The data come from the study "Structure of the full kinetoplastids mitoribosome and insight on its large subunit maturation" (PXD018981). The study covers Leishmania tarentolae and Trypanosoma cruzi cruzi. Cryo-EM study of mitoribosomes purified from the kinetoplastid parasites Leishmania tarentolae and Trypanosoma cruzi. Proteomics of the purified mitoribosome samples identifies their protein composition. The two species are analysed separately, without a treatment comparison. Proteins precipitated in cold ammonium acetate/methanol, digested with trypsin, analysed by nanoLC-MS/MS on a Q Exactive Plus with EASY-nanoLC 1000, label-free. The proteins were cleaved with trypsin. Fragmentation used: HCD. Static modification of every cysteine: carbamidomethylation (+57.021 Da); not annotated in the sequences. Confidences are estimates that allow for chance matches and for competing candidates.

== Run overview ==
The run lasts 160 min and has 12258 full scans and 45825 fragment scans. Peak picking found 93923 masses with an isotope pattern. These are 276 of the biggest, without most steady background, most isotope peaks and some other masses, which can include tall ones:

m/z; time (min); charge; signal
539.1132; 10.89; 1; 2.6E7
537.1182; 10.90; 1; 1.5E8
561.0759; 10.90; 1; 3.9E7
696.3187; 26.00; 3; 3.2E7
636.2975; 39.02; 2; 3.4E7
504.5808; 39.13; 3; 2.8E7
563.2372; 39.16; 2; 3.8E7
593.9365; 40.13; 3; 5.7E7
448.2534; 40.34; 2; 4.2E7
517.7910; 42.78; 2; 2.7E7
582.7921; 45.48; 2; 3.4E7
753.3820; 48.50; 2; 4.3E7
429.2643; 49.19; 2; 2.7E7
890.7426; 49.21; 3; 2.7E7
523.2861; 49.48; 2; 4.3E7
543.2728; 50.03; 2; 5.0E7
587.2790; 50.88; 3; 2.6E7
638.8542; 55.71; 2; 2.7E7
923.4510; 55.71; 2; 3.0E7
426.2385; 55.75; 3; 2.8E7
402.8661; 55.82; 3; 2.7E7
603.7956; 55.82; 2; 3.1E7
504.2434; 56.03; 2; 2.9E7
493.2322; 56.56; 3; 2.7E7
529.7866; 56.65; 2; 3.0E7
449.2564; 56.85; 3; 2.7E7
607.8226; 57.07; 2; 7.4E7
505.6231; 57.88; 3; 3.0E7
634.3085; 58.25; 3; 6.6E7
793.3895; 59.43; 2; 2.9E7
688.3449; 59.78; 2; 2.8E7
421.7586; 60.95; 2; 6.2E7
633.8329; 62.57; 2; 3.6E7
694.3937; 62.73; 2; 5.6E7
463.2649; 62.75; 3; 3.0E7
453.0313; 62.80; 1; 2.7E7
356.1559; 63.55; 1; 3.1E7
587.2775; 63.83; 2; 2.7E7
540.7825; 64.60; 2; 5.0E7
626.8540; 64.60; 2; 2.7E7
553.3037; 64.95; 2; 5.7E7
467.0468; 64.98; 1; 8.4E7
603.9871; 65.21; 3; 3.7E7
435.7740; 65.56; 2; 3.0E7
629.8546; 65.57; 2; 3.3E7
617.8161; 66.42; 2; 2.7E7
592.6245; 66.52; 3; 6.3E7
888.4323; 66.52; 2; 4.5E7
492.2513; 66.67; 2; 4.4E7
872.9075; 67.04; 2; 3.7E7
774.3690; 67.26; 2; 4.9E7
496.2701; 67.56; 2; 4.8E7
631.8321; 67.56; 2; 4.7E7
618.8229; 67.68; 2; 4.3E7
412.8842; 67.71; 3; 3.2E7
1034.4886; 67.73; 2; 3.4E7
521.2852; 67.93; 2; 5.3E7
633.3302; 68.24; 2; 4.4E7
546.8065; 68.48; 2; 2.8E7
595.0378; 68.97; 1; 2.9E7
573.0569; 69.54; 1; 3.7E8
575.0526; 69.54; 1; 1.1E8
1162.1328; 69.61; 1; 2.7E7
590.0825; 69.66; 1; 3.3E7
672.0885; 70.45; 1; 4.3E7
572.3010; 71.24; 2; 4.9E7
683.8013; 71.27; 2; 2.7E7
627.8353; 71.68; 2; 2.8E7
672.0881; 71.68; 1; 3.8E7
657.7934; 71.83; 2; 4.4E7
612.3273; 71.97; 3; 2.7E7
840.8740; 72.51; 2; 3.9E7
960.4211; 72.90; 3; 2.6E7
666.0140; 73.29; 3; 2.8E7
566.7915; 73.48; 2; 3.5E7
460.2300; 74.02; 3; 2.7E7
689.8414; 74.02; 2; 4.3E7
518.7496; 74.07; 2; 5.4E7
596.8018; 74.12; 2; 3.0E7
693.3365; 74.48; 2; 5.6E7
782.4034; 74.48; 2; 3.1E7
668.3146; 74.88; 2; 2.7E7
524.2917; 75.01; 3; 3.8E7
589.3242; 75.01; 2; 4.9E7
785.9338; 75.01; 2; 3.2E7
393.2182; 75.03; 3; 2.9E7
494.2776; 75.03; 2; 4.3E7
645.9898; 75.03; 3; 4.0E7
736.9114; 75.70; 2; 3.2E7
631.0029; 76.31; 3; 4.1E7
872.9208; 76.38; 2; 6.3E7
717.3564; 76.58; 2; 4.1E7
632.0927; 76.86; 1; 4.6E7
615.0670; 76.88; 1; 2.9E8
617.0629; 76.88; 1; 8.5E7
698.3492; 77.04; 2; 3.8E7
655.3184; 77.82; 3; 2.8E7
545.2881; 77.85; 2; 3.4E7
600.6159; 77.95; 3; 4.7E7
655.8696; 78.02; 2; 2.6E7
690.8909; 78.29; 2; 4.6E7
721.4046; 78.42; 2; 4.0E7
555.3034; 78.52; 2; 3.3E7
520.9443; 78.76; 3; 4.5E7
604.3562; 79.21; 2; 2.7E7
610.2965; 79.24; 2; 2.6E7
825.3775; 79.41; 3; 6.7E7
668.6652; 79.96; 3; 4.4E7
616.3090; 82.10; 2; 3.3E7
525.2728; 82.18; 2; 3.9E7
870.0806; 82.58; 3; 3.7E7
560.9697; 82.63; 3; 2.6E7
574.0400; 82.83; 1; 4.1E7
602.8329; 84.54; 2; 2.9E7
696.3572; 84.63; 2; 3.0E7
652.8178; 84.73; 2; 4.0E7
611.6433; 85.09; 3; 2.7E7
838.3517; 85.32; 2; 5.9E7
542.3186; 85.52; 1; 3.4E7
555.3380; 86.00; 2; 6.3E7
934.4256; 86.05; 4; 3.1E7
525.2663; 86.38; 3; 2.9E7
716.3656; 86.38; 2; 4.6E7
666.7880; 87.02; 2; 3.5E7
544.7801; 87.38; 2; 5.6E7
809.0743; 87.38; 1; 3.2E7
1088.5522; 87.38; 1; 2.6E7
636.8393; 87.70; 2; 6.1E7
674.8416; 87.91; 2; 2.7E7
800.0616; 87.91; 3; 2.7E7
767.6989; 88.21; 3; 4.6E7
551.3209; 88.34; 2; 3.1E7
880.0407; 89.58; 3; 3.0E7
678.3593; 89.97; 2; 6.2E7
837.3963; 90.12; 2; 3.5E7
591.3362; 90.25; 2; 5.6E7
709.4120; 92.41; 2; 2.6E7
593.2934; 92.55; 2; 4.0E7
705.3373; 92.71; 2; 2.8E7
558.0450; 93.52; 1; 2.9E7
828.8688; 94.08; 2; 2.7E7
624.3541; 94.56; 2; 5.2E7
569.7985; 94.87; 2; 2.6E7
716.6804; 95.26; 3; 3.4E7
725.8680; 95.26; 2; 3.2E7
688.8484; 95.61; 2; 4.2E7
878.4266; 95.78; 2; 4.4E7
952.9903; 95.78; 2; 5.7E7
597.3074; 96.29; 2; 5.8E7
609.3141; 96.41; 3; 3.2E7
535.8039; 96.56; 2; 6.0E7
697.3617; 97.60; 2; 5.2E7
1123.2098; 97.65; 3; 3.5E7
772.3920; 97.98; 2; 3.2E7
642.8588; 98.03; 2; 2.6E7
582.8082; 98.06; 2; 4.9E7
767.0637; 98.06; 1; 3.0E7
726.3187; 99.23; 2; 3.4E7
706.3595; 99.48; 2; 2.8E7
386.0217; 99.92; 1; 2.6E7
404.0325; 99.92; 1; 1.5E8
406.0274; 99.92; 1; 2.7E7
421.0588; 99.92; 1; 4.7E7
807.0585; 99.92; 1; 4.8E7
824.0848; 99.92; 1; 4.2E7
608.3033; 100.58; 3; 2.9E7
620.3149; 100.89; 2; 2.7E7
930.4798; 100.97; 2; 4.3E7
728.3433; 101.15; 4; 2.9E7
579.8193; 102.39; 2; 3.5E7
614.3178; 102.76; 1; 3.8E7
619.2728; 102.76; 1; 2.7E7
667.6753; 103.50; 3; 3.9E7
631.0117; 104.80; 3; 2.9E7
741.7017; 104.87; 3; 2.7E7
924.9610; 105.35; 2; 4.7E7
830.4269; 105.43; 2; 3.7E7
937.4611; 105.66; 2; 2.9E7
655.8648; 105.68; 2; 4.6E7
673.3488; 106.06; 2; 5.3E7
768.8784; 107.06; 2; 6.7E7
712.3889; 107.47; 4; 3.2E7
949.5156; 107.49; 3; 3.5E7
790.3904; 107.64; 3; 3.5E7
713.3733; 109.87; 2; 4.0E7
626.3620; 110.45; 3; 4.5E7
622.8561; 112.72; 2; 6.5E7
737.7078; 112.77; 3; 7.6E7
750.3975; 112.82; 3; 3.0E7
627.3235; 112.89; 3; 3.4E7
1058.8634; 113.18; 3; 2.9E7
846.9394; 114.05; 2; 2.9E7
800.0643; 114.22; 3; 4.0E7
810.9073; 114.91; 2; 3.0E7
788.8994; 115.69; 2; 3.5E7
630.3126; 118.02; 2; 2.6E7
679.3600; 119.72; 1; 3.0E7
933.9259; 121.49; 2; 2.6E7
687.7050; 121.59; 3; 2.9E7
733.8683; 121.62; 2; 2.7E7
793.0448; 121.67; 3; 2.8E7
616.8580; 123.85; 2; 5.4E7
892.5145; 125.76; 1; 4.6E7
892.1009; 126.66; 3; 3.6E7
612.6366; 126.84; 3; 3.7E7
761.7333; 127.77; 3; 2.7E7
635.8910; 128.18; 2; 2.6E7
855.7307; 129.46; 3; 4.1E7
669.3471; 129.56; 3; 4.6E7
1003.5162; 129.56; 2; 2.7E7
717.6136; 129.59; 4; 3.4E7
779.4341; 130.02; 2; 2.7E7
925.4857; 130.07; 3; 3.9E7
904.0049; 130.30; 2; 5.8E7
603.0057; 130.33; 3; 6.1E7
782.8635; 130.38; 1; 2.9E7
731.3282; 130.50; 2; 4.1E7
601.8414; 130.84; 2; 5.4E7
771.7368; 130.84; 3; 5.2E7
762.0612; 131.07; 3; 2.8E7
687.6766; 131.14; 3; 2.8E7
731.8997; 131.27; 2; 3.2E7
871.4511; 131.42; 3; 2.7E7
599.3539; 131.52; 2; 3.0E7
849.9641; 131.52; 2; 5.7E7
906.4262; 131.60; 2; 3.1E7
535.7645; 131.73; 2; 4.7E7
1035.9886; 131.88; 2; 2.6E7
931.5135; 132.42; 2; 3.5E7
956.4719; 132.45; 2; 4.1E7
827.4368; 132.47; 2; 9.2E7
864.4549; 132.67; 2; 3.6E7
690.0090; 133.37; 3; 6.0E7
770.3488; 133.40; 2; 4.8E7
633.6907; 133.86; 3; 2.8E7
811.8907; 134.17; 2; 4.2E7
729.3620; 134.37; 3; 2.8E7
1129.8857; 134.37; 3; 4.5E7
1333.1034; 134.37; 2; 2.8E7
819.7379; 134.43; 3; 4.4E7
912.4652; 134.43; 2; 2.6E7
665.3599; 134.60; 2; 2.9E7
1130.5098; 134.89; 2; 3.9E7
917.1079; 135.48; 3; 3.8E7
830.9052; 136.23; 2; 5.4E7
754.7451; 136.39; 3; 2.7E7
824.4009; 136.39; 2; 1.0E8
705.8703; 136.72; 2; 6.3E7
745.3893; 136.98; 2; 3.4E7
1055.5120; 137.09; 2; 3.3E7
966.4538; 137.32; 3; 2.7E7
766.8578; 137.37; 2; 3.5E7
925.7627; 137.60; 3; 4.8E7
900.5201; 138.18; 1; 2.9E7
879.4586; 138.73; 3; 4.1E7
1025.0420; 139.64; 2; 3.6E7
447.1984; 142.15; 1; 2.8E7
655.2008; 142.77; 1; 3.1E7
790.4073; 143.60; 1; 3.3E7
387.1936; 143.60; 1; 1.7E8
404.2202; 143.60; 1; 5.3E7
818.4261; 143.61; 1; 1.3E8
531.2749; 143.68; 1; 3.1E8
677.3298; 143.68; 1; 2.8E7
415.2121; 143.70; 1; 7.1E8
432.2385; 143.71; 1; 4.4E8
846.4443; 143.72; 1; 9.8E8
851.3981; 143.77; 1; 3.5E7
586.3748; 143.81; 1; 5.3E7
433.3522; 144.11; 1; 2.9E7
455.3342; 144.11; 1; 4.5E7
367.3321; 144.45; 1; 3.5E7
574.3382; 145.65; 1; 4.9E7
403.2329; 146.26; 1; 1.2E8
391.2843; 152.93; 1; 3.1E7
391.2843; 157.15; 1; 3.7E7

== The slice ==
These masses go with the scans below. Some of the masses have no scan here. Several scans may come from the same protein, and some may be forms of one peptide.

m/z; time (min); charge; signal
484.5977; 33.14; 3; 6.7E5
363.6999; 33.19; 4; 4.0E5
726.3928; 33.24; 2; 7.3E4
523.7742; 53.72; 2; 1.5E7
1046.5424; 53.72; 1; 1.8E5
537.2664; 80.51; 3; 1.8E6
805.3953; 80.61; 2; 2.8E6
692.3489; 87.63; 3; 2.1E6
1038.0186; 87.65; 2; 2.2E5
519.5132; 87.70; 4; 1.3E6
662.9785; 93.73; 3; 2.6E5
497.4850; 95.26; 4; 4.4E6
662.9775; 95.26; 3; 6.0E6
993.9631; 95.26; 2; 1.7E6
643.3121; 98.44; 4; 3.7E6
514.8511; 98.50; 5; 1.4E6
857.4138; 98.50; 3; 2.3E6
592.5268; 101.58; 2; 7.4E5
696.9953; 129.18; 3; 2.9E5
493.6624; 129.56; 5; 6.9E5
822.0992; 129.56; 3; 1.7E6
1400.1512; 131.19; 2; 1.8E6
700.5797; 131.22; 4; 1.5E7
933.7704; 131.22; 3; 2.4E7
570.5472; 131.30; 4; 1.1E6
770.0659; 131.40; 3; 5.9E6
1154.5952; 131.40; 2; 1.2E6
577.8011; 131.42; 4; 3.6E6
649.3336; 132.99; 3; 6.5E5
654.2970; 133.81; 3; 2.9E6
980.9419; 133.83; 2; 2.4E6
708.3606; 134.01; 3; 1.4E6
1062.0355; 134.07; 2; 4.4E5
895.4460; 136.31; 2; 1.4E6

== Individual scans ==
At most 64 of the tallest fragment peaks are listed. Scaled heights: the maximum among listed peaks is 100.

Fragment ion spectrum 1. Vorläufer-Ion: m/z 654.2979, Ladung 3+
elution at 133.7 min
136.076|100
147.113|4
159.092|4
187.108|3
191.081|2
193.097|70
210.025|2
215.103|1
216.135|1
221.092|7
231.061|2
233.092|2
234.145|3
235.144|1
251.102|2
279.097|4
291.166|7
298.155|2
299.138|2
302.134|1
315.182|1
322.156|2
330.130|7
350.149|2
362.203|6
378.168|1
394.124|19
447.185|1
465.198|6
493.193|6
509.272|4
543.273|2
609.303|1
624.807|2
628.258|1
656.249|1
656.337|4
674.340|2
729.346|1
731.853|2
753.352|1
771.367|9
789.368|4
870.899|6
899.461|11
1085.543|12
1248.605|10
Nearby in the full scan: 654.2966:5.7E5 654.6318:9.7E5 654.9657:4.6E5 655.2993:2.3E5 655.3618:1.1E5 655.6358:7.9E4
Sequence: GYYDDVYWKDFFAGSK
Est. probability: 99%
Alternative assignments: none
Protein: Uncharacterized protein (LtaPh_3618400, A0A640KW77)
Interpreted peaks:
136.08,immonium Y
147.11,y1
159.09,immonium W
187.11,internal-DV-CO
193.10,a2
215.10,internal-DV
216.14,y2-H2O
221.09,b2
231.06,internal-DD
234.15,y2
251.10,internal-YD-CO
279.10,internal-YD
291.17,y3
315.18,internal-WK
322.16,internal-YW-CO
330.13,internal-DDV
350.15,internal-YW
362.20,y4
378.17,internal-DVY
394.12,internal-YDD
493.19,internal-YDDV
509.27,y5
543.27,y9++
624.81,y10++
656.34,y6
674.34,y11++
731.85,y12++
753.35,y7-H2O
771.37,y7
789.37,y13++
870.90,y14++
899.46,y8
1085.54,y9
1248.61,y10

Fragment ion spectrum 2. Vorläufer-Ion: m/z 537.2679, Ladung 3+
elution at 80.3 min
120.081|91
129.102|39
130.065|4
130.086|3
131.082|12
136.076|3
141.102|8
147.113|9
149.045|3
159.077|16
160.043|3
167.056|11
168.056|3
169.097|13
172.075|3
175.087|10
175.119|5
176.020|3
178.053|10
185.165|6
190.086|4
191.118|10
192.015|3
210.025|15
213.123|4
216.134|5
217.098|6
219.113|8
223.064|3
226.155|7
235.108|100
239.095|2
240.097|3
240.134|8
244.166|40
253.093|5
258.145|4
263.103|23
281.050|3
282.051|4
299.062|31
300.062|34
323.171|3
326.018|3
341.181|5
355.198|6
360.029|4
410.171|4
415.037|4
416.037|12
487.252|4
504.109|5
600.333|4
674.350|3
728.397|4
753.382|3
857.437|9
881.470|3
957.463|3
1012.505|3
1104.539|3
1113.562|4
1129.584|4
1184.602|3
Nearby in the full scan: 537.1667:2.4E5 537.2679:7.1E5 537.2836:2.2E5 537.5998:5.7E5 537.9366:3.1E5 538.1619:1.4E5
Sequence: DFFAGSKEQLNEPK
Est. probability: 99%
Alternative assignments: none
Protein: Uncharacterized protein (LtaPh_3618400, A0A640KW77)
Interpreted peaks:
120.08,immonium F
129.10,y1-H2O
130.09,y1-NH3
147.11,y1
191.12,internal-FA-CO
216.13,internal-SK
219.11,internal-FA
226.16,y2-H2O
235.11,a2
240.13,internal-KE-H2O
244.17,y2
258.15,internal-KE
263.10,b2
355.20,y3-H2O
410.17,b3
487.25,y4
600.33,y5
674.35,y12++
728.40,y6
857.44,y7
1129.58,y10

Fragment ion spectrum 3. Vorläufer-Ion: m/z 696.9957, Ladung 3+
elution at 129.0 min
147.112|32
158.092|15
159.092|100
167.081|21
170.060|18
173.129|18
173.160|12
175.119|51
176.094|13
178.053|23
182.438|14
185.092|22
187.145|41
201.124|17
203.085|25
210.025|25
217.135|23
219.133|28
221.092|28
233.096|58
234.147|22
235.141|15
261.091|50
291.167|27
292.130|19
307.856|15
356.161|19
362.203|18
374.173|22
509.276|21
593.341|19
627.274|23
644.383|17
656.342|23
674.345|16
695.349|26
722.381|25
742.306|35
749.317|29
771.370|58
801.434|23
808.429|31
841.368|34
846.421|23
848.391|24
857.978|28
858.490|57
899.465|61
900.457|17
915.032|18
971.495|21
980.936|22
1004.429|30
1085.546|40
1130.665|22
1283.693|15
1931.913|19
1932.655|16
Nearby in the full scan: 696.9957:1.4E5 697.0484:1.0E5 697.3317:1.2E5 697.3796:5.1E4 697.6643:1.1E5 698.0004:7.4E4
Relative to scan 1, this peptide measures about 128.09 Da heavier. Shared peaks include scan 1's y3, y4, y5, y6, y7, y8, y9 and y11++.
Sequence: KGYYDDVYWKDFFAGSK
Est. probability: 99%
Alternative assignments: none
Protein: Uncharacterized protein (LtaPh_3618400, A0A640KW77)
Interpreted peaks:
147.11,y1
159.09,immonium W
234.15,y2
291.17,y3
362.20,y4
509.28,y5
627.27,b5
656.34,y6
674.35,y11++
742.31,b6
771.37,y7
841.37,b7
899.47,y8
980.94,y16++
1004.43,b8
1085.55,y9
Looks chimeric with: EMILNSNRPVLVEALAYR, 3+, precursor 696.71. Ions: y1 175.12, b2 261.09, b3 374.17, y5 593.34, y6 722.38, y10 1130.67

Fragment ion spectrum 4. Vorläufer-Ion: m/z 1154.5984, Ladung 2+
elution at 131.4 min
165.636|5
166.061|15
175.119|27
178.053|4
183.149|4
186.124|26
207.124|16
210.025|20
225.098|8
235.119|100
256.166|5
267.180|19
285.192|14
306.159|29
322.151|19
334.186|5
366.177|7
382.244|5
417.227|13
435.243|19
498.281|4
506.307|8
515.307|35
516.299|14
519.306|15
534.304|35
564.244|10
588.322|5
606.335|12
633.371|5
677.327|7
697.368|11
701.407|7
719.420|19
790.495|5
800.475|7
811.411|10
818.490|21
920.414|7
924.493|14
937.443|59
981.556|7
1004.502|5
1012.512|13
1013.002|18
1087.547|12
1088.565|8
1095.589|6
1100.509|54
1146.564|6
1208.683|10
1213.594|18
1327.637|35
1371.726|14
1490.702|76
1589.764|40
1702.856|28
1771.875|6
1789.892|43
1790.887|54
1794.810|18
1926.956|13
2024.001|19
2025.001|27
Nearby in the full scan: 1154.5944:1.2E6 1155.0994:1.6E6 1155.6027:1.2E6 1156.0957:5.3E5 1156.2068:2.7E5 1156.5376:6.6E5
Sequence: GKVPHSLVYNIYPYLEEMR
Est. probability: 99%
Alternative assignments: none
Protein: Uncharacterized protein (LtaPh_3618400, A0A640KW77)
Interpreted peaks:
175.12,y1
186.12,b2
207.12,internal-PH-CO
225.10,internal-HS
235.12,internal-PH
267.18,b3-H2O
285.19,b3
306.16,y2
322.15,internal-PHS
334.19,internal-VPH
382.24,b4
519.31,b5
534.30,internal-PHSLV
564.24,y4
588.32,b6-H2O
606.34,b6
677.33,y5
697.37,internal-PHSLVY
701.41,b7-H2O
719.42,b7
790.50,a8
800.48,b8-H2O
818.49,b8
920.41,y7-NH3
937.44,y7
981.56,b9
1012.51,y16++
1095.59,b10
1100.51,y8
1208.68,b11
1213.59,y9
1327.64,y10
1371.73,b12
1490.70,y11
1589.76,y12
1702.86,y13
1771.88,y14-H2O
1789.89,y14
1790.89,y14 iso1
1926.96,y15
2024.00,y16
2025.00,y16 iso1

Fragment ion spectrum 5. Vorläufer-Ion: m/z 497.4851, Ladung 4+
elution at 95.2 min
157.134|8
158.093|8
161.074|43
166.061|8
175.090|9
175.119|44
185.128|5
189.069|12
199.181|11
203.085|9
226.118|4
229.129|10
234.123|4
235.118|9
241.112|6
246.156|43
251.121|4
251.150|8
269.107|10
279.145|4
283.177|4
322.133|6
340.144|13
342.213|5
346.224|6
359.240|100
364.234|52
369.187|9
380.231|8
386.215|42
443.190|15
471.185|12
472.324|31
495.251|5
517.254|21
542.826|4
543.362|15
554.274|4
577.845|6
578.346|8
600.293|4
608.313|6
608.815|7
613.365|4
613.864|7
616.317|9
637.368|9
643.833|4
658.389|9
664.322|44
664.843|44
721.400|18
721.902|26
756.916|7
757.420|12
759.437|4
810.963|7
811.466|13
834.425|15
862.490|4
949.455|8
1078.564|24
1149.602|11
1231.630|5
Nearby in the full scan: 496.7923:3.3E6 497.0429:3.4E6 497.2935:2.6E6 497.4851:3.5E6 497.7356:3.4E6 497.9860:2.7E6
Sequence: GMMAMHPPGKDGIFMPNR
Est. probability: 99%
Alternative assignments: none
Protein: Uncharacterized protein (LtaPh_3618400, A0A640KW77)
Interpreted peaks:
158.09,y1-NH3
161.07,a2
175.12,y1
189.07,b2
283.18,internal-PGK
340.14,internal-AMH
369.19,y3-NH3
380.23,internal-PPGK
386.22,y3
471.19,internal-MAMH
517.25,y4
600.29,y16+++
616.32,y11++
664.32,y5
664.84,y12++
834.43,y7
949.46,y8
1231.63,y11

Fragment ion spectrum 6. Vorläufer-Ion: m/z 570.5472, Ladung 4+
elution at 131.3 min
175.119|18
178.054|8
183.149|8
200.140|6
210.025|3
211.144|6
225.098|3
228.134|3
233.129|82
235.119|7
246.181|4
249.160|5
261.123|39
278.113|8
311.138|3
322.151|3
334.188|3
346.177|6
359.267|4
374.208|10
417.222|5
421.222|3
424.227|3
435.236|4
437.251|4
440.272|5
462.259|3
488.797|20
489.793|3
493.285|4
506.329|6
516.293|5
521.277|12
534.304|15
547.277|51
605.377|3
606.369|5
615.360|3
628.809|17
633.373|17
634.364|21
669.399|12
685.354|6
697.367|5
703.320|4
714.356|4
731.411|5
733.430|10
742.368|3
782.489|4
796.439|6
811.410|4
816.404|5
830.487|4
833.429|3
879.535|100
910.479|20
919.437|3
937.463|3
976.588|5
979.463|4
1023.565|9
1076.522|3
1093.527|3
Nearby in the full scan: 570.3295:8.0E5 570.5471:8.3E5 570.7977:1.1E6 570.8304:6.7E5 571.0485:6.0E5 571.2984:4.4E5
Sequence: VPHSLVYNIYPYLEEMRR
Est. probability: 99%
Alternative assignments: none
Protein: Uncharacterized protein (LtaPh_3618400, A0A640KW77)
Interpreted peaks:
175.12,y1
322.15,internal-PHS
334.19,b3
374.21,internal-IYP
417.22,y6++
421.22,b4
435.24,internal-PHSL
437.25,internal-HSLV
462.26,y3
516.29,b5-H2O
534.30,b5
547.28,y8++
605.38,a6
615.36,b6-H2O
628.81,y9++
633.37,b6
685.35,y10++
697.37,internal-PHSLVY
703.32,y5-NH3
742.37,y11++
796.44,b7
816.40,y6-NH3
833.43,y6
910.48,b8
979.46,y7-NH3
1023.57,b9
1076.52,y8-NH3
Looks chimeric with: YPPIYFLVK, 2+, precursor 570.33. Ions: y2 246.18, b2 261.12, y3 359.27, y5 669.40, y7 879.54, y8 976.59

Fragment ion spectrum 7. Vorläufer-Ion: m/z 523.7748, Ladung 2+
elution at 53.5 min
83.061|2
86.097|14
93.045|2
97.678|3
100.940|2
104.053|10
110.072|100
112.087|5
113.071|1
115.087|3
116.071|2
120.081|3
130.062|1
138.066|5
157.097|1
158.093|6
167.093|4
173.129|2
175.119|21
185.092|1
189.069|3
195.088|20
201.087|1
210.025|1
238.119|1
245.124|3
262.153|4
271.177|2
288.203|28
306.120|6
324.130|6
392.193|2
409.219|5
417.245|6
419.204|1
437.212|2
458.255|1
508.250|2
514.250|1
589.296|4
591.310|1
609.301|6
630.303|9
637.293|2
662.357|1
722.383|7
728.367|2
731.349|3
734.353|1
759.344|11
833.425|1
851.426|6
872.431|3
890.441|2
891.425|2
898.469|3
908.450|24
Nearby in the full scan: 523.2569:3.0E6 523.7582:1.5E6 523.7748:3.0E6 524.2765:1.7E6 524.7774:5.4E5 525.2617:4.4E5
Sequence: MGLRGDELR
Est. probability: 99%
Alternative assignments: none
Protein: Uncharacterized protein (LtaPh_3618400, A0A640KW77)
Interpreted peaks:
86.10,immonium L/I
104.05,immonium M
112.09,immonium R-NH3
158.09,y1-NH3
175.12,y1
189.07,b2
271.18,y2-NH3
288.20,y2
417.25,y3
458.26,b4
589.30,y5
630.30,b6
728.37,y6-NH3
731.35,a7
759.34,b7
872.43,b8
898.47,y8-NH3
Looks chimeric with: HGELAEFSR, 2+, precursor 523.26. Ions: b2 195.09, y2 262.15, b3 324.13, y3 409.22, b4 437.21, b5 508.25, y5 609.30, b6 637.29, y6 722.38, y7 851.43, y8 908.45

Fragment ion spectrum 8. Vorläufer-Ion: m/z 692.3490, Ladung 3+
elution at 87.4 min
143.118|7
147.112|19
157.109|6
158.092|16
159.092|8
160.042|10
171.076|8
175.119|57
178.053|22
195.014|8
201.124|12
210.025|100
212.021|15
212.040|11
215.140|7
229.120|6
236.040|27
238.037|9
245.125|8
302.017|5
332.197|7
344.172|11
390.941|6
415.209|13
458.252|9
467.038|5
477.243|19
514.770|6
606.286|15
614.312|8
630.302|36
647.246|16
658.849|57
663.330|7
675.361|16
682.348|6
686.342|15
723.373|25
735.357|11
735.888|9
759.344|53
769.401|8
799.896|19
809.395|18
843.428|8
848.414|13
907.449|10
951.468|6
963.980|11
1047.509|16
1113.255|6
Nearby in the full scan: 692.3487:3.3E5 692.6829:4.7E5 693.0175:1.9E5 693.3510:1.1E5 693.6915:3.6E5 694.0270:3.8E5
Relative to scan 7, the neutral mass is about 1028.49 Da heavier. Shared peaks include that scan's b4, b6, b7 and y1.
Sequence: MGLRGDELRAQLEESQSR
Est. probability: 99%
Alternative assignments: none
Protein: Uncharacterized protein (LtaPh_3618400, A0A640KW77)
Interpreted peaks:
157.11,y1-H2O
158.09,y1-NH3
175.12,y1
245.13,y2-NH3
458.25,b4
477.24,y4
514.77,b9++
606.29,y5
614.31,b11++
630.30,b6
658.85,y11++
686.34,precursor-H2O+++
723.37,y12++
759.34,b7
799.90,b14++
809.40,y14++
843.43,b15++
848.41,y7
907.45,b16++
963.98,y17-NH3++
1047.51,y9

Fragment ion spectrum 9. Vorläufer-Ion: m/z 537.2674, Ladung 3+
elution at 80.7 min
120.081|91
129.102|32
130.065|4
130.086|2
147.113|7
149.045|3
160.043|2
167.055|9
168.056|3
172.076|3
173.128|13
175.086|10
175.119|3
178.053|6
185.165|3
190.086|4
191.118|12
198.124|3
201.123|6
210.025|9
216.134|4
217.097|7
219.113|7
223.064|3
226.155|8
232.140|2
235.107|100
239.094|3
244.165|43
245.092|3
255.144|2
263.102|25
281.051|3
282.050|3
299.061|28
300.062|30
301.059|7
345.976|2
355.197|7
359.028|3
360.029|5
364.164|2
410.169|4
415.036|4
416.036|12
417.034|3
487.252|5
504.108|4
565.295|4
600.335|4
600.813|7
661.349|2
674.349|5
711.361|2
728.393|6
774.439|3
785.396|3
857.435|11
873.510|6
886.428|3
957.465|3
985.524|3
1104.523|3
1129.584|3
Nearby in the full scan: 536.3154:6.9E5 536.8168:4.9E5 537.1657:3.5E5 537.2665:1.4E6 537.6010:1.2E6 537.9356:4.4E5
The same precursor as scan 2 and at about the same time. The peaks in common include scan 2's y1, y2, y4, y5, y6, y7, y10 and y12++.
Sequence: DFFAGSKEQLNEPK
Est. probability: 99%
Alternative assignments: none
Protein: Uncharacterized protein (LtaPh_3618400, A0A640KW77)
Interpreted peaks:
120.08,immonium F
129.10,y1-H2O
130.09,y1-NH3
147.11,y1
191.12,internal-FA-CO
198.12,internal-SK-H2O
216.13,internal-SK
219.11,internal-FA
226.16,y2-H2O
235.11,a2
244.17,y2
245.09,b2-H2O
263.10,b2
355.20,y3-H2O
410.17,b3
487.25,y4
565.30,y10++
600.34,y5
600.81,y11++
674.35,y12++
711.36,y6-NH3
728.39,y6
857.44,y7
985.52,y8
1129.58,y10

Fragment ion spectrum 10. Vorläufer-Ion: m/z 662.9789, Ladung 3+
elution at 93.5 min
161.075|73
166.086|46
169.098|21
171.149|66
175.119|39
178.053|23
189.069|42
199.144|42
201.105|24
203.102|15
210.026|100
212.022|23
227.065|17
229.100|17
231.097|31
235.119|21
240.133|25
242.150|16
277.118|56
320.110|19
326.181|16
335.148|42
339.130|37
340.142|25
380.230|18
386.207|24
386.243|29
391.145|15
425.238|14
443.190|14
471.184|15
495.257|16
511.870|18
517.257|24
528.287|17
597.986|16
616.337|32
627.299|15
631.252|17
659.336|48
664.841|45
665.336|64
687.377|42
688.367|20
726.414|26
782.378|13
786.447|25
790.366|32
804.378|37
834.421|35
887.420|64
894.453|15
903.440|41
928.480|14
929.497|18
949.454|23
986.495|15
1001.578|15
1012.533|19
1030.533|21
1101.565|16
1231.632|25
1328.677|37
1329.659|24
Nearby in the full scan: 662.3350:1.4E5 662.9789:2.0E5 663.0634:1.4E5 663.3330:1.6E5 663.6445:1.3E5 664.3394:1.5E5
The same neutral mass as scan 5, at another charge, but 2 min earlier. Recurring here: scan 5's b2, y1, y4, y7, y8, y11 and y12++.
Sequence: GMMAMHPPGKDGIFMPNR
Est. probability: 99%
Alternative assignments: none
Protein: Uncharacterized protein (LtaPh_3618400, A0A640KW77)
Interpreted peaks:
161.08,a2
175.12,y1
189.07,b2
320.11,b3
340.14,internal-AMH
380.23,internal-PPGK
391.15,b4
471.18,internal-MAMH
495.26,internal-PPGKD
517.26,y4
664.84,y12++
665.34,y12++ iso1
834.42,y7
949.45,y8
1231.63,y11
1328.68,y12

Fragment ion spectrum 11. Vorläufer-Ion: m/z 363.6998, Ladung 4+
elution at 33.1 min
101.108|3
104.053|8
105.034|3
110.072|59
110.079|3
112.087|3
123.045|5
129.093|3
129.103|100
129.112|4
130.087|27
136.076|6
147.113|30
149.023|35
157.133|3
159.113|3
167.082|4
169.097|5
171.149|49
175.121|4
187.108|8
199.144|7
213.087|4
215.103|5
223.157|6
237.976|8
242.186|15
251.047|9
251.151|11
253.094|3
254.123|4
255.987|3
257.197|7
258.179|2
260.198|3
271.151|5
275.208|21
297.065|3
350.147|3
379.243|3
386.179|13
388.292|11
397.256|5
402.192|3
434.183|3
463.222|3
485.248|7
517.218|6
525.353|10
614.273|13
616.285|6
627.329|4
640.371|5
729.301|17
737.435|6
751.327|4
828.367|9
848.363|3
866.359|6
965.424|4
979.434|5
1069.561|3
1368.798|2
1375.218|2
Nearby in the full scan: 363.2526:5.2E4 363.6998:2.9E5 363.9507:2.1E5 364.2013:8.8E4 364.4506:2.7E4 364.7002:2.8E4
Sequence: VVDNRMPDHLKK
Est. probability: 99%
Alternative assignments: none
Protein: Uncharacterized protein (LtaPh_3618400, A0A640KW77)
Interpreted peaks:
101.11,immonium K
104.05,immonium M
110.07,immonium H
112.09,immonium R-NH3
129.10,y1-H2O
129.11,immonium R
130.09,y1-NH3
147.11,y1
171.15,a2
199.14,b2
257.20,y2-H2O
258.18,y2-NH3
275.21,y2
350.15,internal-PDH
379.24,internal-HLK
386.18,internal-DNR
388.29,y3
402.19,internal-NRM
485.25,internal-VDNR
517.22,internal-DNRM
525.35,y4
627.33,y10++
640.37,y5
737.44,y6

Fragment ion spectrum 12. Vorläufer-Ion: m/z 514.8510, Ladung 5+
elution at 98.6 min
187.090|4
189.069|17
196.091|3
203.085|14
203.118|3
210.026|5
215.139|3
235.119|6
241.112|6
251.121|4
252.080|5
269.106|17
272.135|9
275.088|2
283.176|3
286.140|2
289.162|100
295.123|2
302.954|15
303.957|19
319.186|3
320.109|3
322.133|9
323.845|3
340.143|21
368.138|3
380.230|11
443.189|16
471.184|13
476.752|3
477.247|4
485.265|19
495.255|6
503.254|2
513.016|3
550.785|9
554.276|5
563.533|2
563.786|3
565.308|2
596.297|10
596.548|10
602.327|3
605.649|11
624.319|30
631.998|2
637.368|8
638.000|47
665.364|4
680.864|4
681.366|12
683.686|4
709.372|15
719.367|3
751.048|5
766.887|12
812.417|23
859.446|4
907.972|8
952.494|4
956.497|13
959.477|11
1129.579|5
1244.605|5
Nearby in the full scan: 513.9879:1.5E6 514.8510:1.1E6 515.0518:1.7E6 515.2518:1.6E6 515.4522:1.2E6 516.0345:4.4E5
Relative to scan 10, the neutral mass is about 583.30 Da heavier. The peaks in common include that scan's b2 and b3. Shifted by that mass, divided by the ion's charge: scan 10's y12++ to 956.50 (y17++ here).
Sequence: GMMAMHPPGKDGIFMPNRVVDNR
Est. probability: 99%
Alternative assignments: none
Protein: Uncharacterized protein (LtaPh_3618400, A0A640KW77)
Interpreted peaks:
189.07,b2
203.09,internal-MA
235.12,internal-HP
241.11,internal-MH-CO
269.11,internal-MH
272.14,y2-NH3
283.18,internal-PGK
286.14,internal-DGI
289.16,y2
320.11,b3
323.85,y8+++
340.14,internal-AMH
380.23,internal-PPGK
471.18,internal-MAMH
476.75,y8-NH3++
485.27,y8++
495.26,internal-PPGKD
503.25,y4
550.79,y9++
602.33,y5
605.65,y16+++
624.32,y10++
638.00,y17+++
680.86,y11++
681.37,internal-PNRVVD
683.69,y18+++
709.37,y12++
751.05,y20+++
766.89,y13++
859.45,y15++
907.97,y16++
952.49,y8-NH3
956.50,y17++

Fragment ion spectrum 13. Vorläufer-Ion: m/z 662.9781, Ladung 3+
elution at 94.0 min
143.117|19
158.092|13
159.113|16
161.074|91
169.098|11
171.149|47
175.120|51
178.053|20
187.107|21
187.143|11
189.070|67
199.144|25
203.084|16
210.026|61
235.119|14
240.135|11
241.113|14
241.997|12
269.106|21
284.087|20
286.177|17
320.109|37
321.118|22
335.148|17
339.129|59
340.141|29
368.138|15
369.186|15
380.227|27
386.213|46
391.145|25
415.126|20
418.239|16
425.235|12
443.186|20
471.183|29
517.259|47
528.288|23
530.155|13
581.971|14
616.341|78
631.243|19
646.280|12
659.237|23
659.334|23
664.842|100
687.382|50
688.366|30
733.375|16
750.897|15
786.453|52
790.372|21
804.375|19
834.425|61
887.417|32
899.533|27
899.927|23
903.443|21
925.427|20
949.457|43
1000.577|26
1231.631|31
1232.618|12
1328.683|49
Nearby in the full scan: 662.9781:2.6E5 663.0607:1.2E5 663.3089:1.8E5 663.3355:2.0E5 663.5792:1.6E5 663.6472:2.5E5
The same neutral mass as scan 5, at another charge. Shared peaks include scan 5's b2, y1, y3, y4, y7, y8, y11 and y12++.
Sequence: GMMAMHPPGKDGIFMPNR
Est. probability: 99%
Alternative assignments: none
Protein: Uncharacterized protein (LtaPh_3618400, A0A640KW77)
Interpreted peaks:
158.09,y1-NH3
161.07,a2
175.12,y1
189.07,b2
203.08,internal-MA
235.12,internal-HP
241.11,internal-MH-CO
269.11,internal-MH
320.11,b3
321.12,b6-H2O++
369.19,y3-NH3
380.23,internal-PPGK
386.21,y3
391.15,b4
471.18,internal-MAMH
517.26,y4
659.24,b6
664.84,y12++
733.38,y13++
790.37,y14-NH3++
834.43,y7
899.93,y16++
949.46,y8
1231.63,y11
1328.68,y12

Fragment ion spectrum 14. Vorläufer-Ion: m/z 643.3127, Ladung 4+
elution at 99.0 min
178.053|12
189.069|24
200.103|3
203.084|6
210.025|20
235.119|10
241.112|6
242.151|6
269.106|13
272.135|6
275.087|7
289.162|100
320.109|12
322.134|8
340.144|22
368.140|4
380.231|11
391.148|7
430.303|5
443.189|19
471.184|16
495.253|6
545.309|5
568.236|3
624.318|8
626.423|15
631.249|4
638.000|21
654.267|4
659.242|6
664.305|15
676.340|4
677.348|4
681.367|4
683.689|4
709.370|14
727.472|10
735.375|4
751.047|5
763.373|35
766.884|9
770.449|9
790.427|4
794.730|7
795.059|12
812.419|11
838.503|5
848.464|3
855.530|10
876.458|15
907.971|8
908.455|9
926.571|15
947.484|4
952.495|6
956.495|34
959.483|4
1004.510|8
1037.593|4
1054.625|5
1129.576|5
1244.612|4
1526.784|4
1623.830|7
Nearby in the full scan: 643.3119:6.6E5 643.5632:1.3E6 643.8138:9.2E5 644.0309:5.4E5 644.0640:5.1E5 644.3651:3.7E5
Same neutral mass as scan 12, at another charge and at about the same time. The peaks in common include that scan's y10++, y12++, y13++, y16++, y17++, y17+++, y18+++ and y20+++.
Sequence: GMMAMHPPGKDGIFMPNRVVDNR
Est. probability: 90%
Alternative assignments: none
Protein: Uncharacterized protein (LtaPh_3618400, A0A640KW77)
Interpreted peaks:
189.07,b2
203.08,internal-MA
235.12,internal-HP
241.11,internal-MH-CO
269.11,internal-MH
272.14,y2-NH3
289.16,y2
320.11,b3
340.14,internal-AMH
380.23,internal-PPGK
391.15,b4
471.18,internal-MAMH
495.25,internal-PPGKD
624.32,y10++
631.25,a6
638.00,y17+++
659.24,b6
681.37,internal-PNRVVD
683.69,y18+++
709.37,y12++
751.05,y20+++
766.88,y13++
794.73,y21+++
795.06,y21+++ iso1
907.97,y16++
947.48,y17-H2O++
952.50,y8-NH3
956.50,y17++

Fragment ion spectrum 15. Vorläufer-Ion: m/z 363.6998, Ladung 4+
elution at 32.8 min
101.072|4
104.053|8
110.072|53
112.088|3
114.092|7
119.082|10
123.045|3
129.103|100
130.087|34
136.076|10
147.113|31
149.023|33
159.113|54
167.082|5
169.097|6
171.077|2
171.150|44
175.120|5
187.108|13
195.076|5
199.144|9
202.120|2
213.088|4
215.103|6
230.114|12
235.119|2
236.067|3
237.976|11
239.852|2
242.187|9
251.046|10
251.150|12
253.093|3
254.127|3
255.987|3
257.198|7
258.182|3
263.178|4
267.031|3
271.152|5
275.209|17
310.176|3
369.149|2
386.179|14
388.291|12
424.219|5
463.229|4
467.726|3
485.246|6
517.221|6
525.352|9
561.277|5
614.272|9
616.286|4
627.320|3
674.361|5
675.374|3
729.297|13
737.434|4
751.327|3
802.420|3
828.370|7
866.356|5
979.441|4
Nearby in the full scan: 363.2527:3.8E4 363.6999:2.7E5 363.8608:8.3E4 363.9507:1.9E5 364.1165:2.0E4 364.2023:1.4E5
The same precursor as scan 11 and at about the same time. Shared peaks include scan 11's b2, y1, y2, y3, y4, y6 and y10++.
Sequence: VVDNRMPDHLKK
Est. probability: 99%
Alternative assignments: none
Protein: Uncharacterized protein (LtaPh_3618400, A0A640KW77)
Interpreted peaks:
104.05,immonium M
110.07,immonium H
112.09,immonium R-NH3
129.10,y1-H2O
130.09,y1-NH3
147.11,y1
171.15,a2
199.14,b2
257.20,y2-H2O
258.18,y2-NH3
263.18,y4++
275.21,y2
386.18,internal-DNR
388.29,y3
463.23,internal-PDHL
485.25,internal-VDNR
517.22,internal-DNRM
525.35,y4
627.32,y10++
737.43,y6

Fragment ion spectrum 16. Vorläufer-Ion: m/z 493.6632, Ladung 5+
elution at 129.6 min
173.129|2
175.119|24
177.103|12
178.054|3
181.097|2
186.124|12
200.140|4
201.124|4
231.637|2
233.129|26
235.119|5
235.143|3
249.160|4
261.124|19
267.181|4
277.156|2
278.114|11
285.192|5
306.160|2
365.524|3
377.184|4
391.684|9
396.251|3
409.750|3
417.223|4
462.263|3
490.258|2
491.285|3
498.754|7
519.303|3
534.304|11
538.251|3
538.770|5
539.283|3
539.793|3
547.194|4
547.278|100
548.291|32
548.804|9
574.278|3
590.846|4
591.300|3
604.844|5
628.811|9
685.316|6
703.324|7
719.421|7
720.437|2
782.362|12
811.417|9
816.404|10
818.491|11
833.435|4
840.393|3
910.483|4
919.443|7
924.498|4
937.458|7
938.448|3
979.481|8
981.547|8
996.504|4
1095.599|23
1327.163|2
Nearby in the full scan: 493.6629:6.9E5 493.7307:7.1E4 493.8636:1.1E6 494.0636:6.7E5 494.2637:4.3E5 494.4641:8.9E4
Relative to scan 4, this peptide measures about 156.10 Da heavier. The peaks in common include scan 4's b2, b3, b5, b7, b8, b9, b10 and y1. Moved by the same mass: that scan's y2 to 462.26 (y3 here), y5 to 833.44 (y6 here).
Sequence: GKVPHSLVYNIYPYLEEMRR
Est. probability: 99%
Alternative assignments: none
Protein: Uncharacterized protein (LtaPh_3618400, A0A640KW77)
Interpreted peaks:
173.13,internal-SL-CO
175.12,y1
186.12,b2
201.12,internal-SL
231.64,y3++
233.13,internal-YP-CO
235.12,internal-PH
249.16,internal-IY-CO
261.12,internal-YP
267.18,b3-H2O
277.16,internal-IY
278.11,internal-YN
285.19,b3
377.18,internal-VYN
409.75,b8++
417.22,y6++
462.26,y3
490.26,precursor-NH3^5
491.29,b9++
498.75,y7++
519.30,b5
534.30,internal-PHSLV
538.77,y8-NH3++
539.79,b10-NH3++
547.28,y8++
574.28,y4-NH3
591.30,y4
604.84,b11++
628.81,y9++
703.32,y5-NH3
719.42,b7
816.40,y6-NH3
818.49,b8
833.44,y6
979.48,y7-NH3
981.55,b9
996.50,y7
1095.60,b10

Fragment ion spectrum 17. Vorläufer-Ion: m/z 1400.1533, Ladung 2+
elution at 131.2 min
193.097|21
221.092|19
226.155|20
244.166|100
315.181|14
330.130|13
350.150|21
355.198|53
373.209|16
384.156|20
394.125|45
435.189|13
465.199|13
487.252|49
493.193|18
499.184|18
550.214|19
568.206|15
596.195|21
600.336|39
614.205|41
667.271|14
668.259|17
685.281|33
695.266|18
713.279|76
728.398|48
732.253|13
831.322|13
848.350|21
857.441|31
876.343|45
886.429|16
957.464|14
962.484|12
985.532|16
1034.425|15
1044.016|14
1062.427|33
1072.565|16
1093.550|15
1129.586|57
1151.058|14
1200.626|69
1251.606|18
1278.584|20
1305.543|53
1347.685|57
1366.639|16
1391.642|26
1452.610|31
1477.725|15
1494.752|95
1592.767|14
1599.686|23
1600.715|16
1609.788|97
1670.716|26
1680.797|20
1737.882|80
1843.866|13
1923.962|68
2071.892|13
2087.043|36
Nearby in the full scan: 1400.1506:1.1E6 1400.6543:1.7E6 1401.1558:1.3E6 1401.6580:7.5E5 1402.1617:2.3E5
Against scan 1, the neutral mass is about 838.42 Da heavier. Recurring here: that scan's b2. Moved by the same mass: scan 1's y1 to 985.53 (y8 here), y2 to 1072.57 (y9 here), y3 to 1129.59 (y10 here), y4 to 1200.63 (y11 here), y5 to 1347.69 (y12 here).
Sequence: GYYDDVYWKDFFAGSKEQLNEPK
Est. probability: 99%
Alternative assignments: none
Protein: Uncharacterized protein (LtaPh_3618400, A0A640KW77)
Interpreted peaks:
193.10,a2
221.09,b2
226.16,y2-H2O
244.17,y2
315.18,internal-WK
330.13,internal-DDV
350.15,internal-YW
355.20,y3-H2O
373.21,y3
384.16,b3
394.13,internal-YDD
487.25,y4
493.19,internal-YDDV
499.18,b4
596.20,b5-H2O
600.34,y5
614.21,b5
685.28,a6
695.27,b6-H2O
713.28,b6
728.40,y6
848.35,a7
857.44,y7
876.34,b7
962.48,y16++
985.53,y8
1034.43,a8
1044.02,y17++
1062.43,b8
1072.57,y9
1093.55,y18++
1129.59,y10
1151.06,y19++
1200.63,y11
1305.54,b10
1347.69,y12
1391.64,precursor-NH3++
1452.61,b11
1477.73,y13-NH3
1494.75,y13
1592.77,y14-NH3
1599.69,b12
1609.79,y14
1670.72,b13
1737.88,y15
1923.96,y16
2071.89,b17
2087.04,y17

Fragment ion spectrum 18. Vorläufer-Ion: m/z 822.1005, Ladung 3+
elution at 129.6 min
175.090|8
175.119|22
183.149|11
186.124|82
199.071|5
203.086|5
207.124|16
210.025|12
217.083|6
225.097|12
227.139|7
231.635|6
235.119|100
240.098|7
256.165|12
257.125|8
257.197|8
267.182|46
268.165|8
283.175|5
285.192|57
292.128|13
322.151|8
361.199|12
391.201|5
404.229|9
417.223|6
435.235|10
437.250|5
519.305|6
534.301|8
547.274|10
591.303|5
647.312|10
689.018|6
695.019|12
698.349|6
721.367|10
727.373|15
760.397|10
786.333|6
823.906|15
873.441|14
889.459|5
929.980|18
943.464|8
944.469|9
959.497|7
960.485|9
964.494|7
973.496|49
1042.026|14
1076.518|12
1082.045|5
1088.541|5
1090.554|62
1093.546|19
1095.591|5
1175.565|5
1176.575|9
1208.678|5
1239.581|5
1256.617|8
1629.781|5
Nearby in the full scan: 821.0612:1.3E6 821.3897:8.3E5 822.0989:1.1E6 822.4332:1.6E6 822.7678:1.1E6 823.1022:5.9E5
Same neutral mass as scan 16, in a different charge state and at about the same time. Recurring here: that scan's b3, b5, b10, y1, y3++, y4, y6++ and y8++.
Sequence: GKVPHSLVYNIYPYLEEMRR
Est. probability: 99%
Alternative assignments: none
Protein: Uncharacterized protein (LtaPh_3618400, A0A640KW77)
Interpreted peaks:
175.12,y1
186.12,b2
207.12,internal-PH-CO
225.10,internal-HS
231.64,y3++
235.12,internal-PH
257.20,a3
267.18,b3-H2O
268.17,b3-NH3
285.19,b3
322.15,internal-PHS
391.20,internal-YNI
417.22,y6++
435.24,internal-PHSL
437.25,internal-HSLV
519.31,b5
534.30,internal-PHSLV
547.27,y8++
591.30,y4
727.37,y17+++
760.40,y18+++
823.91,y12++
873.44,y13++
929.98,y14++
964.49,y15-H2O++
973.50,y15++
1042.03,y16++
1076.52,y8-NH3
1082.05,y17-NH3++
1090.55,y17++
1093.55,y8
1095.59,b10
1208.68,b11
1239.58,y9-NH3
1256.62,y9
1629.78,y12-NH3

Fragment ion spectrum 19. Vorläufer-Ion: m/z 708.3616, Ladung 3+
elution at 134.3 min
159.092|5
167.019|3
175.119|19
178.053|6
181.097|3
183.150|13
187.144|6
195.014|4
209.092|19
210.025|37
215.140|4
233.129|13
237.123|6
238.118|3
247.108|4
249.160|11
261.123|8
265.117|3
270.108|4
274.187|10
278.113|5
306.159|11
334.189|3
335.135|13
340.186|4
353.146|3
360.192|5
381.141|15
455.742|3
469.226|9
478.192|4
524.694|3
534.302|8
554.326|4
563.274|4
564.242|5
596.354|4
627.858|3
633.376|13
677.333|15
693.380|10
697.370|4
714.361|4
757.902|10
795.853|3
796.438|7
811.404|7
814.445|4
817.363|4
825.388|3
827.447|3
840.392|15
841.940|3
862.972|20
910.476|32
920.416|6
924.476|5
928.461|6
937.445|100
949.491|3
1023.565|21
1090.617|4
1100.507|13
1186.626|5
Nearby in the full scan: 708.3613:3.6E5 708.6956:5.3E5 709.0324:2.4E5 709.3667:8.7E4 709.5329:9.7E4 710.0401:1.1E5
Against scan 6, the neutral mass is about 156.10 Da lighter. Recurring here: that scan's b3, b5, b6, b7, b8, b9 and y1. Shifted by that mass, divided by the ion's charge: that scan's y3 to 306.16 (y2 here), y6 to 677.33 (y5 here), y8++ to 469.23 (y7++ here).
Sequence: VPHSLVYNIYPYLEEMR
Est. probability: 99%
Alternative assignments: none
Protein: Uncharacterized protein (LtaPh_3618400, A0A640KW77)
Interpreted peaks:
175.12,y1
233.13,internal-YP-CO
261.12,internal-YP
278.11,internal-YN
306.16,y2
334.19,b3
455.74,b8++
469.23,y7++
534.30,b5
564.24,y4
633.38,b6
677.33,y5
697.37,internal-PHSLVY
796.44,b7
840.39,y6
910.48,b8
920.42,y7-NH3
937.45,y7
1023.57,b9
1100.51,y8
1186.63,b10

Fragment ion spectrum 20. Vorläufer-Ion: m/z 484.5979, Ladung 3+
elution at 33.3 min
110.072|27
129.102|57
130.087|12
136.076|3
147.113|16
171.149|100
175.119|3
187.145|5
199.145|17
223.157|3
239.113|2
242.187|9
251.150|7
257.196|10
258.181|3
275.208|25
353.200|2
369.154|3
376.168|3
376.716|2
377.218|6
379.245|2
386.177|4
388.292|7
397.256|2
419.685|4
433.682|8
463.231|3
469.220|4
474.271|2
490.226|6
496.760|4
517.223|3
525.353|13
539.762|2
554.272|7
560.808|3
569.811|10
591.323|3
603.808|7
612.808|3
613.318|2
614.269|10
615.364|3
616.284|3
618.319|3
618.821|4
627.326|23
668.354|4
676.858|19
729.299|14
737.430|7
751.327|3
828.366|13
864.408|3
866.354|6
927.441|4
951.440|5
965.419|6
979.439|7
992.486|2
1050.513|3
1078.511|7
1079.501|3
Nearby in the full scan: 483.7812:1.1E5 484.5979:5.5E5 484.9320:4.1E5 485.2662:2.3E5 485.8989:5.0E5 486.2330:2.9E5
The same neutral mass as scan 11, at another charge and at about the same time. Recurring here: that scan's b2, y1, y2, y3, y4, y6 and y10++.
Sequence: VVDNRMPDHLKK
Est. probability: 99%
Alternative assignments: none
Protein: Uncharacterized protein (LtaPh_3618400, A0A640KW77)
Interpreted peaks:
110.07,immonium H
129.10,y1-H2O
130.09,y1-NH3
147.11,y1
171.15,a2
199.15,b2
223.16,internal-HL-CO
242.19,internal-LK
251.15,internal-HL
257.20,y2-H2O
258.18,y2-NH3
275.21,y2
379.25,internal-HLK
386.18,internal-DNR
388.29,y3
463.23,internal-PDHL
517.22,internal-DNRM
525.35,y4
560.81,y9-H2O++
569.81,y9++
591.32,internal-PDHLK
618.32,y10-H2O++
618.82,y10-H2O++ iso1
627.33,y10++
676.86,y11++
737.43,y6
927.44,b8

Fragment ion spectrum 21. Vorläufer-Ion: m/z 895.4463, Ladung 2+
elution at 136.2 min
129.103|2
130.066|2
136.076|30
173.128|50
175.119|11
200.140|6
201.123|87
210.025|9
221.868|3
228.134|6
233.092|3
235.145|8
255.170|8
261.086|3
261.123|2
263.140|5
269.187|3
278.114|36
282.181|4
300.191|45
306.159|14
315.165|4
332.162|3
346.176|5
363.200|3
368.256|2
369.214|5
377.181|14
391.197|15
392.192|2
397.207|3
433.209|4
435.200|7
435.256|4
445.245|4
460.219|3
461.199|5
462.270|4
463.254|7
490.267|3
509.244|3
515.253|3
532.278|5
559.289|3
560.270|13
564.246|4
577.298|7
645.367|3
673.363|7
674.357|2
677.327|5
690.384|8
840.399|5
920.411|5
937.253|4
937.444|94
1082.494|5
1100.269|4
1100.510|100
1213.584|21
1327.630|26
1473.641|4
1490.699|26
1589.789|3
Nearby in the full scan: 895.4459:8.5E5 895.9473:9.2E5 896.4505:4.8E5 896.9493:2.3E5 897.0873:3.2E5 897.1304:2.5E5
Relative to scan 19, the neutral mass is about 333.18 Da lighter. The peaks in common include that scan's y1, y2, y4, y5, y6, y7 and y8. Moved by the same mass: that scan's b5 to 201.12 (b2 here), b6 to 300.19 (b3 here), b7 to 463.25 (b4 here), b8 to 577.30 (b5 here), b9 to 690.38 (b6 here).
Sequence: SLVYNIYPYLEEMR
Est. probability: 99%
Alternative assignments: none
Protein: Uncharacterized protein (LtaPh_3618400, A0A640KW77)
Interpreted peaks:
136.08,immonium Y
173.13,a2
175.12,y1
200.14,internal-NI-CO
201.12,b2
228.13,internal-NI
235.15,internal-VY-CO
261.12,internal-YP
263.14,internal-VY
278.11,internal-YN
282.18,b3-H2O
300.19,b3
306.16,y2
377.18,internal-VYN
391.20,internal-YNI
435.20,y3
445.25,b4-H2O
460.22,y7-H2O++
463.25,b4
490.27,internal-LVYN
559.29,b5-H2O
560.27,b5-NH3
564.25,y4
577.30,b5
673.36,b6-NH3
677.33,y5
690.38,b6
840.40,y6
920.41,y7-NH3
937.44,y7
1082.49,y8-H2O
1100.51,y8
1213.58,y9
1327.63,y10
1490.70,y11
1589.79,y12

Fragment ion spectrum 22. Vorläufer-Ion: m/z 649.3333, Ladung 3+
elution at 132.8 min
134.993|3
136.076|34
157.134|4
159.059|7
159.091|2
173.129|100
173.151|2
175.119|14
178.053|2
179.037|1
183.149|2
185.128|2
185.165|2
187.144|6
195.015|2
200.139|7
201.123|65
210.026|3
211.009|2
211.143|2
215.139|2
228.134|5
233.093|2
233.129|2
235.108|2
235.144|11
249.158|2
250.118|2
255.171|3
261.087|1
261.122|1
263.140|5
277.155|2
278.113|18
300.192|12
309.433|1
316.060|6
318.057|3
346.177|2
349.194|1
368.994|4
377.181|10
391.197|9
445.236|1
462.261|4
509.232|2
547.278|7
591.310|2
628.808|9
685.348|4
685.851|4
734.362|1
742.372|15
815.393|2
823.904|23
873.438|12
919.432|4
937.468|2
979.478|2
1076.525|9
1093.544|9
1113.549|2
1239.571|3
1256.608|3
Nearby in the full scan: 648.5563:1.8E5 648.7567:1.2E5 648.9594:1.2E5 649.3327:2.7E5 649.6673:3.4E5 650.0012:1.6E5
Against scan 21, the neutral mass is about 156.10 Da heavier. Recurring here: scan 21's b2, b3 and y1. Moved by the same mass: that scan's y2 to 462.26 (y3 here), y7 to 1093.54 (y8 here), y8 to 1256.61 (y9 here).
Sequence: SLVYNIYPYLEEMRR
Est. probability: 99%
Alternative assignments: none
Protein: Uncharacterized protein (LtaPh_3618400, A0A640KW77)
Interpreted peaks:
136.08,immonium Y
173.13,a2
175.12,y1
200.14,internal-NI-CO
201.12,b2
228.13,internal-NI
233.13,internal-YP-CO
235.14,internal-VY-CO
249.16,internal-IY-CO
250.12,internal-YN-CO
261.12,internal-YP
263.14,internal-VY
277.16,internal-IY
278.11,internal-YN
300.19,b3
377.18,internal-VYN
391.20,internal-YNI
462.26,y3
547.28,y8++
628.81,y9++
685.35,y10++
685.85,y10++ iso1
742.37,y11++
815.39,y12-NH3++
823.90,y12++
873.44,y13++
1076.53,y8-NH3
1093.54,y8
1256.61,y9

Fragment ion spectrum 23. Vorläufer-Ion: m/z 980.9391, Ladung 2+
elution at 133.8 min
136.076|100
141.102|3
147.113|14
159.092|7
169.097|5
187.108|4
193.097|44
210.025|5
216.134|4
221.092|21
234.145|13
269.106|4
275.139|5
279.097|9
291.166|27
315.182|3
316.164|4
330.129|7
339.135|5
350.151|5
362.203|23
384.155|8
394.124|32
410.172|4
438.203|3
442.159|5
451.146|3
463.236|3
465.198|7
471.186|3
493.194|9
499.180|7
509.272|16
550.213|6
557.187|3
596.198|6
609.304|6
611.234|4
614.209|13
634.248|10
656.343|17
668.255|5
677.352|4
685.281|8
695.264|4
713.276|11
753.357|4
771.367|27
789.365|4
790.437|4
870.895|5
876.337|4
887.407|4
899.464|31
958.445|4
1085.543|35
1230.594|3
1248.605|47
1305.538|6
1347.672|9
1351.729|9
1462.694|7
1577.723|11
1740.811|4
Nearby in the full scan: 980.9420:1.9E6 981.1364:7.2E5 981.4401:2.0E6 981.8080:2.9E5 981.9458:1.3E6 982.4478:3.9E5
Same neutral mass as scan 1, at another charge and at about the same time. The peaks in common include scan 1's y5, y6, y7, y8, y9, y10, y13++ and y14++.
Sequence: GYYDDVYWKDFFAGSK
Est. probability: 99%
Alternative assignments: none
Protein: Uncharacterized protein (LtaPh_3618400, A0A640KW77)
Interpreted peaks:
136.08,immonium Y
147.11,y1
159.09,immonium W
193.10,a2
216.13,y2-H2O
221.09,b2
234.15,y2
279.10,internal-YD
291.17,y3
315.18,internal-WK
330.13,internal-DDV
350.15,internal-YW
362.20,y4
384.16,b3
394.12,internal-YDD
410.17,internal-DFF
442.16,internal-YYD
471.19,a4
493.19,internal-YDDV
499.18,b4
509.27,y5
557.19,internal-YYDD
596.20,b5-H2O
614.21,b5
656.34,y6
685.28,a6
695.26,b6-H2O
713.28,b6
753.36,y7-H2O
771.37,y7
789.37,y13++
870.90,y14++
876.34,b7
899.46,y8
1085.54,y9
1230.59,y10-H2O
1248.61,y10
1305.54,b10
1347.67,y11
1462.69,y12
1577.72,y13

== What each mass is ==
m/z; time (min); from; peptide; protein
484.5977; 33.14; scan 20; VVDNRMPDHLKK; Uncharacterized protein (A0A640KW77)
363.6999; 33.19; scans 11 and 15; VVDNRMPDHLKK; Uncharacterized protein (A0A640KW77)
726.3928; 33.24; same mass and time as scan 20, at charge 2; VVDNRMPDHLKK; Uncharacterized protein (A0A640KW77)
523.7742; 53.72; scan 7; MGLRGDELR; Uncharacterized protein (A0A640KW77)
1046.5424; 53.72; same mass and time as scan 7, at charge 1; MGLRGDELR; Uncharacterized protein (A0A640KW77)
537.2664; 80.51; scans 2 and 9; DFFAGSKEQLNEPK; Uncharacterized protein (A0A640KW77)
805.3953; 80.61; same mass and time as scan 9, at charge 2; DFFAGSKEQLNEPK; Uncharacterized protein (A0A640KW77)
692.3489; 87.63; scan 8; MGLRGDELRAQLEESQSR; Uncharacterized protein (A0A640KW77)
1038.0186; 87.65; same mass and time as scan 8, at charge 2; MGLRGDELRAQLEESQSR; Uncharacterized protein (A0A640KW77)
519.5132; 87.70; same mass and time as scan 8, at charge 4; MGLRGDELRAQLEESQSR; Uncharacterized protein (A0A640KW77)
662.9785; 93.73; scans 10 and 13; GMMAMHPPGKDGIFMPNR; Uncharacterized protein (A0A640KW77)
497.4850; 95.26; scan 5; GMMAMHPPGKDGIFMPNR; Uncharacterized protein (A0A640KW77)
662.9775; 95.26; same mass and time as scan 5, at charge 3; GMMAMHPPGKDGIFMPNR; Uncharacterized protein (A0A640KW77)
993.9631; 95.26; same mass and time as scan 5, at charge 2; GMMAMHPPGKDGIFMPNR; Uncharacterized protein (A0A640KW77)
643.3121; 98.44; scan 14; GMMAMHPPGKDGIFMPNRVVDNR; Uncharacterized protein (A0A640KW77)
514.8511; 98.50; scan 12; GMMAMHPPGKDGIFMPNRVVDNR; Uncharacterized protein (A0A640KW77)
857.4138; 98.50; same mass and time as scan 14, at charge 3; GMMAMHPPGKDGIFMPNRVVDNR; Uncharacterized protein (A0A640KW77)
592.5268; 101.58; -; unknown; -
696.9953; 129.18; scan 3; KGYYDDVYWKDFFAGSK; Uncharacterized protein (A0A640KW77)
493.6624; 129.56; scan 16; GKVPHSLVYNIYPYLEEMRR; Uncharacterized protein (A0A640KW77)
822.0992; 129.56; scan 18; GKVPHSLVYNIYPYLEEMRR; Uncharacterized protein (A0A640KW77)
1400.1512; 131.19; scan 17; GYYDDVYWKDFFAGSKEQLNEPK; Uncharacterized protein (A0A640KW77)
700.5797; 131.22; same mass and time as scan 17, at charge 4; GYYDDVYWKDFFAGSKEQLNEPK; Uncharacterized protein (A0A640KW77)
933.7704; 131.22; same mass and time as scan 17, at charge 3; GYYDDVYWKDFFAGSKEQLNEPK; Uncharacterized protein (A0A640KW77)
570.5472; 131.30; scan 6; VPHSLVYNIYPYLEEMRR; Uncharacterized protein (A0A640KW77)
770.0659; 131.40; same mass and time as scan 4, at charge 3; GKVPHSLVYNIYPYLEEMR; Uncharacterized protein (A0A640KW77)
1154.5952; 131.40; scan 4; GKVPHSLVYNIYPYLEEMR; Uncharacterized protein (A0A640KW77)
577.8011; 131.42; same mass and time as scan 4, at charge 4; GKVPHSLVYNIYPYLEEMR; Uncharacterized protein (A0A640KW77)
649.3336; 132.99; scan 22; SLVYNIYPYLEEMRR; Uncharacterized protein (A0A640KW77)
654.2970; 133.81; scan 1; GYYDDVYWKDFFAGSK; Uncharacterized protein (A0A640KW77)
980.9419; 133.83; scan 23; GYYDDVYWKDFFAGSK; Uncharacterized protein (A0A640KW77)
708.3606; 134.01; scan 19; VPHSLVYNIYPYLEEMR; Uncharacterized protein (A0A640KW77)
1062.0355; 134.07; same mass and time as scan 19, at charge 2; VPHSLVYNIYPYLEEMR; Uncharacterized protein (A0A640KW77)
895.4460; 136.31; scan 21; SLVYNIYPYLEEMR; Uncharacterized protein (A0A640KW77)

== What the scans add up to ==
- Scans 1, 2, 3, 4, 5, 6, 7, 8, 9, 10, 11, 12, 13, 14, 15, 16, 17, 18, 19, 20, 21, 22 and 23: 15 peptides of Uncharacterized protein (LtaPh_3618400, A0A640KW77). These scans cover residues 290-309 and 312-382 of its 431 residues.